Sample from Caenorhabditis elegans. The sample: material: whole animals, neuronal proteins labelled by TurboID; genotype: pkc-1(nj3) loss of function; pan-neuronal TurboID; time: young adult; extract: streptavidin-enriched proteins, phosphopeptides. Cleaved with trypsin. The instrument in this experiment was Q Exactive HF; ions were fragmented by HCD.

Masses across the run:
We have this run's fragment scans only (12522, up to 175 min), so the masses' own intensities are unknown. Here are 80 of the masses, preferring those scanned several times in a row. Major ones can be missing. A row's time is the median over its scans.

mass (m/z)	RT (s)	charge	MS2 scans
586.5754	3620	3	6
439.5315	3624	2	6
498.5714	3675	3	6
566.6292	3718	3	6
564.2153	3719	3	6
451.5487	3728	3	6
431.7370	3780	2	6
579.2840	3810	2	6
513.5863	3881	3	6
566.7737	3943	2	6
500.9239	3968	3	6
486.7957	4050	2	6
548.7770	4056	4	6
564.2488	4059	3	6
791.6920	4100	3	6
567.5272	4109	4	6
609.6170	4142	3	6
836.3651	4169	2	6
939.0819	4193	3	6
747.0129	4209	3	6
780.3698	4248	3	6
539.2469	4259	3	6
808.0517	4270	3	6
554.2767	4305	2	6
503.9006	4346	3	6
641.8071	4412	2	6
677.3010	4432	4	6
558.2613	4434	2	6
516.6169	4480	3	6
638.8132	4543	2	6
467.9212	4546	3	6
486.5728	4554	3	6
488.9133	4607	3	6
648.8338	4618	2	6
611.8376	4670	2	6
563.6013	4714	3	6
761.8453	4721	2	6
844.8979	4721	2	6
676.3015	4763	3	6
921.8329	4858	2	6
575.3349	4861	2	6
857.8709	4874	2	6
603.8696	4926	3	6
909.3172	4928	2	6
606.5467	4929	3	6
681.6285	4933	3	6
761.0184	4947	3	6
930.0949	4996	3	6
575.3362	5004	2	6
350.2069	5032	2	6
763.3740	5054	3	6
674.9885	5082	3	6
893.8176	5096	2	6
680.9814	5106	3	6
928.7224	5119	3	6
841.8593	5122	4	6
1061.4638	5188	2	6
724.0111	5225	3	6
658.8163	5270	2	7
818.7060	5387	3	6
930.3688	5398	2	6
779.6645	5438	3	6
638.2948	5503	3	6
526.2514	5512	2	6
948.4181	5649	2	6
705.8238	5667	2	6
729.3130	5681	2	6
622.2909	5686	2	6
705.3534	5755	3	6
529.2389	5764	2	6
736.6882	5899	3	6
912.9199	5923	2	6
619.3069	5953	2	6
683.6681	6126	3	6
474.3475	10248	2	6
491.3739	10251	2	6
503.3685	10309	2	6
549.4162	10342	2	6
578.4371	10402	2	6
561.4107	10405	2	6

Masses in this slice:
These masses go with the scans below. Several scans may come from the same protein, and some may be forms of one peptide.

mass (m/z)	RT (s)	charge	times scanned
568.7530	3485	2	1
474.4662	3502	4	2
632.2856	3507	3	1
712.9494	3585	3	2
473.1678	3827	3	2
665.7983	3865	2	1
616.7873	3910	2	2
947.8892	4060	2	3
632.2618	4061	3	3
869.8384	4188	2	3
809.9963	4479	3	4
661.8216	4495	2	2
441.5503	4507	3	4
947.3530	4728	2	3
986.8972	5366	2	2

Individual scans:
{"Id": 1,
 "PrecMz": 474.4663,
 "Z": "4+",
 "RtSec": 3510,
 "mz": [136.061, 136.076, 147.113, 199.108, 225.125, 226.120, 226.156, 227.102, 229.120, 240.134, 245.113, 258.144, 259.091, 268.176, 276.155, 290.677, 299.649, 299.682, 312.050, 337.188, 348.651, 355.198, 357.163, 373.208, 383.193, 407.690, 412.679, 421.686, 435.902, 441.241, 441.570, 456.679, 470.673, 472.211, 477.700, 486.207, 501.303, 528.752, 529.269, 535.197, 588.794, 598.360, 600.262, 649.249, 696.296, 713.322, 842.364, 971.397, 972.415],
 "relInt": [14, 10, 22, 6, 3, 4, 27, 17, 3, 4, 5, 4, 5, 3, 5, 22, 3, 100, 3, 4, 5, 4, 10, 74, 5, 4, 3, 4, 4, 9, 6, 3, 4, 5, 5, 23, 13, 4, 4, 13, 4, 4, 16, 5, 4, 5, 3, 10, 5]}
Plausible peptides:
- KREDS[Phospho]DEEIDPKPEK - 99%
Protein: Nuclear speckle splicing regulatory protein 1 homolog (ccdc-55, Q09252)
Matched peaks: {"y5^2+": 299.68, "y3": 373.21, "PK internal": 226.16, "b8-H3PO4^2+": 486.21, "y5-H2O^2+": 290.68, "y1": 147.11, "PE internal": 227.10, "b10-H3PO4^2+": 600.26, "b8^2+": 535.20, "y4": 501.30, "b6-H3PO4^2+": 357.16, "b8-H3PO4": 971.40, "PE-CO internal": 199.11, "y2": 276.16, "b6-H3PO4": 713.32, "EE internal": 259.09, "b10^2+": 649.25, "y2-H2O": 258.14, "y3-H2O": 355.20, "b7-H3PO4^2+": 421.69, "b7^2+": 470.67, "y5": 598.36, "b4": 529.27, "b5-H3PO4^2+": 299.65, "b7-H3PO4": 842.36, "b2-NH3": 268.18, "ID internal": 229.12}

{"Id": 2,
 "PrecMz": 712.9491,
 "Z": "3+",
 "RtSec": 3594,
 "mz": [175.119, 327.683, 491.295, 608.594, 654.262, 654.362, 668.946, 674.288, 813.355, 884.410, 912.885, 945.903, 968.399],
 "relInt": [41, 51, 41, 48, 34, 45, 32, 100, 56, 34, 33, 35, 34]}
Plausible peptides:
- NT[Phospho]SEPREDDEDDYSTKR - 55%
- NTS[Phospho]EPREDDEDDYSTKR - 35%
Positional isomers that this scan does not fully resolve.
Protein: CCAAT/enhancer-binding protein homolog 2 (cebp-2, Q8IG69)
Matched peaks (first sequence): {"y13^2+": 813.36, "y5^2+": 327.68, "y5": 654.36, "y1": 175.12, "y4": 491.30, "y7": 884.41, "y15-NH3^2+": 912.89}

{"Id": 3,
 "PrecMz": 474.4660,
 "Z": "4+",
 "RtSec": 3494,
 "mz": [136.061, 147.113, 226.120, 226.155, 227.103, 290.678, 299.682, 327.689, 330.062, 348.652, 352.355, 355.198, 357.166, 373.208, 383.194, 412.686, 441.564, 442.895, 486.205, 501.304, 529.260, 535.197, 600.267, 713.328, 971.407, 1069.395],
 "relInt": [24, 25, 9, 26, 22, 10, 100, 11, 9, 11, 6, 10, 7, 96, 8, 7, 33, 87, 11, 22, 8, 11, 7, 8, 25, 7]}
The same precursor as scan 1 and at about the same time. Recurring here: that scan's b8^2+, y1, y3, y4 and y5^2+.
Plausible peptides:
- KREDS[Phospho]DEEIDPKPEK - 90%
Protein: Nuclear speckle splicing regulatory protein 1 homolog (ccdc-55, Q09252)
Matched peaks: {"y5^2+": 299.68, "y3": 373.21, "PK internal": 226.16, "b8-H3PO4": 971.41, "y1": 147.11, "y4": 501.30, "PE internal": 227.10, "b8^2+": 535.20, "b8-H3PO4^2+": 486.21, "y3-H2O": 355.20, "y5-H2O^2+": 290.68, "b6-H3PO4": 713.33, "b10-H3PO4^2+": 600.27, "b6-H3PO4^2+": 357.17}

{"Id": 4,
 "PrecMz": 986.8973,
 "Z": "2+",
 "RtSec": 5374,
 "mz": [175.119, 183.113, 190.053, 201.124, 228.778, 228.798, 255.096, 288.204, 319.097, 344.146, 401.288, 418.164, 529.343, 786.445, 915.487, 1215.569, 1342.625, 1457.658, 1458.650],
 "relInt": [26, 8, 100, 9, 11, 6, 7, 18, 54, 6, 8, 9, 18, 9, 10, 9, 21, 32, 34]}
Plausible peptides:
- [Acetyl]-M[Oxidation]EVDGAS[Phospho]DDEQEQIIR - 99%
Protein: RNB domain-containing protein (CELE_W06E11.1, Q23206)
Matched peaks: {"b1": 190.05, "b2": 319.10, "y13-H3PO4 13C": 1458.65, "y13-H3PO4": 1457.66, "y1": 175.12, "y12-H3PO4": 1342.63, "y2": 288.20, "y4": 529.34, "y7": 915.49, "y6": 786.45, "b3": 418.16, "y3": 401.29, "b2-CH4SO": 255.10, "EVD internal": 344.15}

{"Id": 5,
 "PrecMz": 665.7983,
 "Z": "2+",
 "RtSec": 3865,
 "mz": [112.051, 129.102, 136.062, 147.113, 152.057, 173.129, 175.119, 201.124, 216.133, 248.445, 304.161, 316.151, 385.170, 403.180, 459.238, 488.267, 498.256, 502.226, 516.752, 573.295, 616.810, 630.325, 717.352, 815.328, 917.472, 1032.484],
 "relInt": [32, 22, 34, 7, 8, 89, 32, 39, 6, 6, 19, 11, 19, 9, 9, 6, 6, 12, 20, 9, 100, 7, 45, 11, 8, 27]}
Plausible peptides:
- SLDSISKS[Phospho]EER - 98%
Protein: SMP-LTD domain-containing protein (tex-2, H2L080)
Matched peaks: {"prec-H3PO4^2+": 616.81, "a2": 173.13, "y6-H3PO4": 717.35, "b2": 201.12, "y1": 175.12, "y9-H3PO4^2+": 516.75, "y2": 304.16, "b4-H2O": 385.17, "y4-H3PO4": 502.23, "y6": 815.33, "b3": 316.15, "b4": 403.18, "y8-H3PO4^2+": 459.24, "y10-H3PO4^2+": 573.30, "y8-H3PO4": 917.47, "y5-H3PO4": 630.33, "SK internal": 216.13, "b5-H2O": 498.26}

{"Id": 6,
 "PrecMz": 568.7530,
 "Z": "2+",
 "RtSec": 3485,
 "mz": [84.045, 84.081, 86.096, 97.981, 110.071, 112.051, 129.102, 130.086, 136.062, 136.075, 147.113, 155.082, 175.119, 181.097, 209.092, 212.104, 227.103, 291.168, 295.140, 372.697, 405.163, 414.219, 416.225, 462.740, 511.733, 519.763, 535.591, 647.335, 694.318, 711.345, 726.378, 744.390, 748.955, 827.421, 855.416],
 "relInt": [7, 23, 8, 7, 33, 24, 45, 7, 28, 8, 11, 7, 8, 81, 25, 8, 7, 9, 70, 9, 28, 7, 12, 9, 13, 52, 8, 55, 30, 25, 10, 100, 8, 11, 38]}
Plausible peptides:
- GGPT[Phospho]PPGTTSGK - 98%
Protein: K Homology domain-containing protein (pes-4, Q95Y67)
Matched peaks: {"y8": 744.39, "b4-H3PO4": 295.14, "y7": 647.34, "prec-H3PO4^2+": 519.76, "y1-H2O": 129.10, "immonium K-NH3": 84.08, "y10^2+": 511.73, "y9-H3PO4": 827.42, "y1": 147.11, "y8-H2O": 726.38, "y8^2+": 372.70, "y10-H3PO4^2+": 462.74, "y3": 291.17, "b3": 212.10, "y9-H3PO4^2+": 414.22, "GP internal": 155.08, "y1-NH3": 130.09}

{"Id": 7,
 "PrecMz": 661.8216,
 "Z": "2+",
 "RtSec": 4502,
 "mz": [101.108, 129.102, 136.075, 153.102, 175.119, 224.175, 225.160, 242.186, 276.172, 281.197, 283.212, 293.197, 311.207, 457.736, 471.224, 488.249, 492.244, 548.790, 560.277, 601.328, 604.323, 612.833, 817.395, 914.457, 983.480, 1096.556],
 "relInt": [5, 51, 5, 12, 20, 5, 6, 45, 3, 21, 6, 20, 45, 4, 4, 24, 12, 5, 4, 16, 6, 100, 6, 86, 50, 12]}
Plausible peptides:
- KLS[Phospho]PSELPSER - 99%
Protein: C2 domain-containing protein (snt-4, P91493)
Matched peaks: {"prec-H3PO4^2+": 612.83, "y8": 914.46, "y9-H3PO4": 983.48, "b2": 242.19, "b3-H3PO4": 311.21, "y4": 488.25, "y1": 175.12, "y5": 601.33, "y10-H3PO4": 1096.56, "y9-H3PO4^2+": 492.24, "b2-NH3": 225.16, "y7": 817.40, "a1": 101.11, "b2-H2O": 224.18, "y10-H3PO4^2+": 548.79, "y8^2+": 457.74, "y4-NH3": 471.22}

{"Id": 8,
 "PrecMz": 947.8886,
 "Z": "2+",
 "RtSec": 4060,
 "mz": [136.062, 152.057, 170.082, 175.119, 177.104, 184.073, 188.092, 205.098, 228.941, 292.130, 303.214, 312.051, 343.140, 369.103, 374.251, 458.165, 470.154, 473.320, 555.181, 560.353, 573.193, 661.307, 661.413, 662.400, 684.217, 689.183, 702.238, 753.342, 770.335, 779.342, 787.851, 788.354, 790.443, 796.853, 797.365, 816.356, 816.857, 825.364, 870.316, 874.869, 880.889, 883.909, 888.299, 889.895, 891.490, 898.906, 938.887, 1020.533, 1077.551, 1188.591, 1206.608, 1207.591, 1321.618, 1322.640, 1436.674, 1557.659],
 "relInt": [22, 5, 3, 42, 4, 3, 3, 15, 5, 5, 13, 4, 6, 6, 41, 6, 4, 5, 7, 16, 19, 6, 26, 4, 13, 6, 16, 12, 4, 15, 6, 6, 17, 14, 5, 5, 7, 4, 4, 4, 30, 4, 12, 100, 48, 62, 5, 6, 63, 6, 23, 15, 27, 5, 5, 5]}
Plausible peptides:
- FGSS[Phospho]DDEGETETSVAKR - 98%
Protein: Uncharacterized protein ZC262.2 (ZC262.2, P34594)
Matched peaks: {"y10": 1077.55, "prec-H3PO4^2+": 898.91, "y8": 891.49, "y1": 175.12, "y3": 374.25, "y12": 1321.62, "y11": 1206.61, "y7": 790.44, "y5": 560.35, "b2": 205.10, "y15-H3PO4^2+": 796.85, "y2": 303.21, "y14-H3PO4^2+": 753.34, "b6": 689.18, "y9": 1020.53, "y11-H2O": 1188.59, "y4": 473.32, "prec-H2O^2+": 938.89, "b3": 292.13, "y16-H3PO4^2+": 825.36, "a2": 177.10}

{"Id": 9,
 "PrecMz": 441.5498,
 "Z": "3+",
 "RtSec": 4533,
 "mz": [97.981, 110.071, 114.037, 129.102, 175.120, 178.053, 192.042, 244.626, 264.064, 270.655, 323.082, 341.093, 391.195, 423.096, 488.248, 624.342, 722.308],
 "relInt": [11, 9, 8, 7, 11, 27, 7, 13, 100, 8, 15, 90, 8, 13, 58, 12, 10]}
Plausible peptides:
- KLS[Phospho]PSELPSER - 75%
- KLSPS[Phospho]ELPSER - 15%
Positional isomers that this scan does not fully resolve.
Protein: C2 domain-containing protein (snt-4, P91493)
Matched peaks (first sequence): {"y4": 488.25, "y4^2+": 244.63, "b6-H3PO4": 624.34, "y1": 175.12, "b6": 722.31, "y3": 391.20}

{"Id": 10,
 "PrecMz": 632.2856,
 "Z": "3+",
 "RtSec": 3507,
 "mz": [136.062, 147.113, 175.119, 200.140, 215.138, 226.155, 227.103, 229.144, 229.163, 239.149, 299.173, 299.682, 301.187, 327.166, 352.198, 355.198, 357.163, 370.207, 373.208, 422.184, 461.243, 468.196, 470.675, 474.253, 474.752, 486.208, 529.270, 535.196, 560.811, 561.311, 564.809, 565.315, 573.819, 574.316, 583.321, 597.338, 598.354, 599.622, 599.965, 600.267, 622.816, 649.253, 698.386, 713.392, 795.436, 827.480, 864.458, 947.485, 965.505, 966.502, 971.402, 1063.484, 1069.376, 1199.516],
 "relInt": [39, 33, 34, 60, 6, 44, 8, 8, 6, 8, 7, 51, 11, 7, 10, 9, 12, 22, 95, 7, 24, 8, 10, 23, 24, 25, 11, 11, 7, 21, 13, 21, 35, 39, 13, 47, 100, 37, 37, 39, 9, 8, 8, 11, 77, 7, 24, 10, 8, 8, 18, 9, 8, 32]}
Same neutral mass as scan 3, in a different charge state and at about the same time. Shared peaks include scan 3's b8^2+, y1, y3 and y5^2+.
Plausible peptides:
- KREDS[Phospho]DEEIDPKPEK - 99%
Protein: Nuclear speckle splicing regulatory protein 1 homolog (ccdc-55, Q09252)
Matched peaks: {"y5": 598.35, "y3": 373.21, "y5^2+": 299.68, "PK internal": 226.16, "b10-H3PO4^2+": 600.27, "prec-H3PO4^3+": 599.62, "y1": 147.11, "b10-H3PO4": 1199.52, "b8-H3PO4^2+": 486.21, "b8-H3PO4": 971.40, "b6-H3PO4^2+": 357.16, "b8^2+": 535.20, "y6": 713.39, "b4": 529.27, "b7^2+": 470.68, "y3-H2O": 355.20, "b10^2+": 649.25, "PE internal": 227.10, "b8": 1069.38}

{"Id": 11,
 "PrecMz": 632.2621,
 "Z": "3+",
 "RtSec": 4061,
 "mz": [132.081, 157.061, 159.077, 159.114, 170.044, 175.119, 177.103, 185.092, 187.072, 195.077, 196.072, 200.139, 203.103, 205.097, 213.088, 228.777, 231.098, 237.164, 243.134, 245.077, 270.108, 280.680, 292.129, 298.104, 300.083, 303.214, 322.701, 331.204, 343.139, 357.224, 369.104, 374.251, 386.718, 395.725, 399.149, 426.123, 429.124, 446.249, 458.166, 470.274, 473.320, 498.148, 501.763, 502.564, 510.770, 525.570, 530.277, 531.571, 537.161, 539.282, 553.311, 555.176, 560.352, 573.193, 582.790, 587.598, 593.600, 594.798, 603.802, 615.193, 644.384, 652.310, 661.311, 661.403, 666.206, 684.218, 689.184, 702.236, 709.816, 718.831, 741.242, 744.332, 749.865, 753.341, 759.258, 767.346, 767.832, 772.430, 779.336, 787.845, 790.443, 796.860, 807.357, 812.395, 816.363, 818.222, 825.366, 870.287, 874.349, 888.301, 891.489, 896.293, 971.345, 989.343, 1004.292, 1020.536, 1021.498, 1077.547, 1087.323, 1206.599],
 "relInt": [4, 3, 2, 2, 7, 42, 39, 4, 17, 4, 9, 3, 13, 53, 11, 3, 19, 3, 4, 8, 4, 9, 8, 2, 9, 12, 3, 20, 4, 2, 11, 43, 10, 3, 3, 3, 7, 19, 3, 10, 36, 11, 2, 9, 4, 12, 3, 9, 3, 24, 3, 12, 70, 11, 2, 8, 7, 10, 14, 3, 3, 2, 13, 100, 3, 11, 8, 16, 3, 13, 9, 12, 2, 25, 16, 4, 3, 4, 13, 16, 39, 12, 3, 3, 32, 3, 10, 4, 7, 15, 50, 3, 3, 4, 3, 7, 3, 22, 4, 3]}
Same neutral mass as scan 8, at another charge and at about the same time. The peaks in common include scan 8's y3, y4, y5, y7, y8, y9, y10 and y11.
Plausible peptides:
- FGSS[Phospho]DDEGETETSVAKR - 98%
Protein: Uncharacterized protein ZC262.2 (ZC262.2, P34594)
Matched peaks: {"y6": 661.40, "y5": 560.35, "b2": 205.10, "y8": 891.49, "y3": 374.25, "y1": 175.12, "y7": 790.44, "a2": 177.10, "y4": 473.32, "y14-H3PO4^2+": 753.34, "y10^2+": 539.28, "y10": 1077.55, "y6^2+": 331.20, "y8^2+": 446.25, "ET internal": 231.10, "EG internal": 187.07, "y11^2+": 603.80, "y12^2+": 661.31, "ET-CO internal": 203.10, "y13^2+": 718.83, "y15-H3PO4^2+": 796.86, "y2": 303.21, "ET-H2O internal": 213.09, "y16-H3PO4^2+": 825.37, "y11-H2O^2+": 594.80, "y7-H2O^2+": 386.72, "y5^2+": 280.68, "b3": 292.13, "b6": 689.18, "DE internal": 245.08, "y16^2+": 874.35, "y9": 1020.54, "y7-H2O": 772.43, "b10-H2O": 1087.32, "y9^2+": 510.77, "b9": 1004.29, "y4^2+": 237.16, "y7^2+": 395.73, "b7": 818.22, "y10-H2O^2+": 530.28, "y11": 1206.60, "AK internal": 200.14, "y9-H2O^2+": 501.76, "y12-H2O^2+": 652.31, "EG-CO internal": 159.08, "y3-NH3": 357.22}

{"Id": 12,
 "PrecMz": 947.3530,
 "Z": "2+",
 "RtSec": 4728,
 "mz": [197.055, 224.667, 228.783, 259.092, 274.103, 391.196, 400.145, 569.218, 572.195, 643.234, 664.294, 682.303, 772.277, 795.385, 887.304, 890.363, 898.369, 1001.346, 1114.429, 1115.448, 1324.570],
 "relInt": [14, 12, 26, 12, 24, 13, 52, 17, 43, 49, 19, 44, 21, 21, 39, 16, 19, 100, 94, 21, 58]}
Plausible peptides:
- SGEES[Phospho]PLLNDEAGDHED - 98%
Protein: Major facilitator superfamily (MFS) profile domain-containing protein (CELE_T10C6.6, H2FLL7)
Matched peaks: {"y9": 1001.35, "y10": 1114.43, "y12": 1324.57, "y3": 400.15, "y6": 643.23, "b7-H3PO4": 682.30, "y5": 572.20, "y8": 887.30, "b3": 274.10, "b8-H3PO4": 795.39, "y7": 772.28, "prec-H3PO4^2+": 898.37, "b6-H3PO4": 569.22, "EE internal": 259.09}

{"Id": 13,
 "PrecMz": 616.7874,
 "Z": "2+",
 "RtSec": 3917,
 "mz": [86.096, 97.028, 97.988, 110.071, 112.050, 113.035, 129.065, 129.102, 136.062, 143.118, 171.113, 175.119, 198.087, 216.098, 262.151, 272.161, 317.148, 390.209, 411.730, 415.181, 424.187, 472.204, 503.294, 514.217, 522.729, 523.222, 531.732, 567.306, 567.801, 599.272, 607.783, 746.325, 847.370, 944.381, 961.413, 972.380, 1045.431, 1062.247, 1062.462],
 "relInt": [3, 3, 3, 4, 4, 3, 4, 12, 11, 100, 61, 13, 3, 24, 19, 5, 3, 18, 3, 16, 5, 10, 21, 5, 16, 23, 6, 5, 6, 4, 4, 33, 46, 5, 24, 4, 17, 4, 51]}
Plausible peptides:
- AVTNTY[Phospho]LQSR - 99%
Protein: Homeodomain-interacting protein kinase 1 (hpk-1, Q8MQ70)
Matched peaks: {"a2": 143.12, "b2": 171.11, "y8": 1062.46, "y6": 847.37, "y5": 746.33, "TN internal": 216.10, "y7": 961.41, "y8-NH3^2+": 523.22, "y4": 503.29, "y2": 262.15, "y3": 390.21, "y8-NH3": 1045.43, "y8-H2O^2+": 522.73, "y6-H2O^2+": 415.18, "y1": 175.12, "y7-H2O^2+": 472.20, "prec-H3PO4^2+": 567.80, "y8^2+": 531.73, "b3": 272.16, "y7-NH3": 944.38, "y6^2+": 424.19, "prec-H2O^2+": 607.78, "immonium L/I": 86.10, "TNT internal": 317.15, "TN-H2O internal": 198.09}

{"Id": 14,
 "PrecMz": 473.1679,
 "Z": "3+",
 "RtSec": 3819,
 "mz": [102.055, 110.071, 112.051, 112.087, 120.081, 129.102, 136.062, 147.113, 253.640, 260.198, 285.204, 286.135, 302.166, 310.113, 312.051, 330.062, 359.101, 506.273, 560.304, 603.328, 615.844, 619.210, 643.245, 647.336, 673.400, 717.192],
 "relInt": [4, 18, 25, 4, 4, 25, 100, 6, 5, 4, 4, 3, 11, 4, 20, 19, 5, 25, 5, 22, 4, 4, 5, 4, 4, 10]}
Plausible peptides: not identified

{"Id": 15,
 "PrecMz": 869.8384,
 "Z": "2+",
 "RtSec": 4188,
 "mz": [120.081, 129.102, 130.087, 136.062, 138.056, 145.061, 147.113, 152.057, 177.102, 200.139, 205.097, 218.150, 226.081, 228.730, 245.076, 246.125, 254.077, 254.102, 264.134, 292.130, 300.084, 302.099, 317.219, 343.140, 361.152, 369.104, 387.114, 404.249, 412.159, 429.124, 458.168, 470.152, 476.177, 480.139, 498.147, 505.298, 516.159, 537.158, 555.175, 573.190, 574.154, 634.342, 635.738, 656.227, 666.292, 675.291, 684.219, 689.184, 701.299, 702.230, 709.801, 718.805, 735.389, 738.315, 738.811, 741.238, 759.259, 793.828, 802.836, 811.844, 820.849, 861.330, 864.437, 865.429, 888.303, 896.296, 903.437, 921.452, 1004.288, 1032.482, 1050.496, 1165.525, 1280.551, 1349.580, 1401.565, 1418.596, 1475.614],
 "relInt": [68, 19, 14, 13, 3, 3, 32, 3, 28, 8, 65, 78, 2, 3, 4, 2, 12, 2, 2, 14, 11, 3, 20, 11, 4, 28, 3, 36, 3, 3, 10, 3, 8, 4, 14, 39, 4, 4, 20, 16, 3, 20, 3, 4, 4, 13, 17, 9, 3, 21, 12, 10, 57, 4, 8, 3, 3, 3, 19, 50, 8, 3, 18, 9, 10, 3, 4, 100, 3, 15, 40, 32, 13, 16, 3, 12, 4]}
Compared with scan 8, the neutral mass is about 156.10 Da lighter. Shared peaks include that scan's b2, b3 and b6. Shifted by that mass: scan 8's y2 to 147.11 (y1 here), y3 to 218.15 (y2 here), y4 to 317.22 (y3 here), y5 to 404.25 (y4 here), y7 to 634.34 (y6 here).
Plausible peptides:
- FGSS[Phospho]DDEGETETSVAK - 99%
Protein: Uncharacterized protein ZC262.2 (ZC262.2, P34594)
Matched peaks: {"y9": 921.45, "y2": 218.15, "immonium F": 120.08, "b2": 205.10, "y7": 735.39, "y10": 1050.50, "y5": 505.30, "y4": 404.25, "y11": 1165.53, "y1": 147.11, "a2": 177.10, "y3": 317.22, "y6": 634.34, "y1-H2O": 129.10, "y8": 864.44, "y13-H3PO4": 1349.58, "y10-H2O": 1032.48, "b3": 292.13, "y1-NH3": 130.09, "y13-H3PO4^2+": 675.29, "y12": 1280.55, "y14-H3PO4^2+": 718.81, "b6": 689.18, "y2-H2O": 200.14, "prec-H3PO4^2+": 820.85, "b5-H3PO4": 476.18, "b4-H3PO4": 361.15, "y9-H2O": 903.44, "DE internal": 245.08, "b5": 574.15, "b9": 1004.29, "DEG internal": 302.10, "prec-NH3^2+": 861.33, "GS internal": 145.06, "a3": 264.13}

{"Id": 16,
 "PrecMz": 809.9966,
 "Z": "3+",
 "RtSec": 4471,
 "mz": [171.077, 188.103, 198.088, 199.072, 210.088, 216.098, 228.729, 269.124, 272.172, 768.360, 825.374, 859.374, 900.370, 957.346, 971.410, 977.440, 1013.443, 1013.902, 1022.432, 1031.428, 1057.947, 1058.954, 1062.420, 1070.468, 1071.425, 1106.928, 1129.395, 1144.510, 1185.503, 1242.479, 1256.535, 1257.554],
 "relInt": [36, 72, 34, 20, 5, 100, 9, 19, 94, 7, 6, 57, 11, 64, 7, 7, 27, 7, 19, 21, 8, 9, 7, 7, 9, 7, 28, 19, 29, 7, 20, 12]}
Plausible peptides:
- NTANGSTSSDHLLGDPSSSC[Carbamidomethyl]S[Phospho]PR isolated at M+1 - 65%
- NTAN[Deamidated]GSTSSDHLLGDPS[Phospho]SSC[Carbamidomethyl]SPR - 10%
- NTANGSTSSDHLLGDPSSS[Phospho]C[Carbamidomethyl]SPR isolated at M+1 - 5%
- NTANGSTSSDHLLGDPSS[Phospho]SC[Carbamidomethyl]SPR isolated at M+1 - 5%
Protein: K Homology domain-containing protein (pes-4, Q95Y67)
Matched peaks (first sequence): {"b2": 216.10, "y2": 272.17, "a2": 188.10, "y8": 957.35, "y8-H3PO4": 859.37, "b2-H2O": 198.09, "b12": 1185.50, "y10": 1129.40, "y10-H3PO4": 1031.43, "b2-NH3": 199.07, "y11-H3PO4": 1144.51, "b3-H2O": 269.12, "y11": 1242.48, "y20-NH3^2+": 1062.42, "y19^2+": 1013.90}

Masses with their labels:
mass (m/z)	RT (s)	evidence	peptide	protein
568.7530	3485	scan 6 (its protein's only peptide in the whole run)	GGPT[Phospho]PPGTTSGK	pes-4 (rests on one peptide)
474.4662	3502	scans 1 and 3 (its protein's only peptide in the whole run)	KREDS[Phospho]DEEIDPKPEK	ccdc-55 (rests on one peptide)
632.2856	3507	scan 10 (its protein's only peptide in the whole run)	KREDS[Phospho]DEEIDPKPEK	ccdc-55 (rests on one peptide)
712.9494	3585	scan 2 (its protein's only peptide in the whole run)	NT[Phospho]SEPREDDEDDYSTKR (site uncertain)	cebp-2 (rests on one peptide)
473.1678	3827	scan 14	unknown	-
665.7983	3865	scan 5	SLDSISKS[Phospho]EER	tex-2
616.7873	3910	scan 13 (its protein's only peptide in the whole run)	AVTNTY[Phospho]LQSR	hpk-1 (rests on one peptide)
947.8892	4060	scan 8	FGSS[Phospho]DDEGETETSVAKR	ZC262.2
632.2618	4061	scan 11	FGSS[Phospho]DDEGETETSVAKR	ZC262.2
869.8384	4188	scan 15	FGSS[Phospho]DDEGETETSVAK	ZC262.2
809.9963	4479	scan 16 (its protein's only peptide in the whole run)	NTANGSTSSDHLLGDPSSSC[Carbamidomethyl]S[Phospho]PR isolated at M+1 (modification uncertain)	pes-4 (rests on one peptide)
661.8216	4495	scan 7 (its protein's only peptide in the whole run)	KLS[Phospho]PSELPSER	snt-4 (rests on one peptide)
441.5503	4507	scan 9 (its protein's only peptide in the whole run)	KLS[Phospho]PSELPSER (site uncertain)	snt-4 (rests on one peptide)
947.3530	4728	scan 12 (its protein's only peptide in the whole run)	SGEES[Phospho]PLLNDEAGDHED	Major facilitator superfamily (MFS) profile domain-containing protein (H2FLL7) (rests on one peptide)
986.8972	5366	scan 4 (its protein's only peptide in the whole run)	[Acetyl]-M[Oxidation]EVDGAS[Phospho]DDEQEQIIR	RNB domain-containing protein (Q23206) (rests on one peptide)

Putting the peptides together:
- Scans 6 and 16: 2 peptides of K Homology domain-containing protein (pes-4, Q95Y67). These scans cover residues 39-61 and 400-411 of its 432 residues.
- Scans 8, 11 and 15: 2 peptides of Uncharacterized protein ZC262.2 (ZC262.2, P34594). These scans cover residues 7-23 of its 233 residues.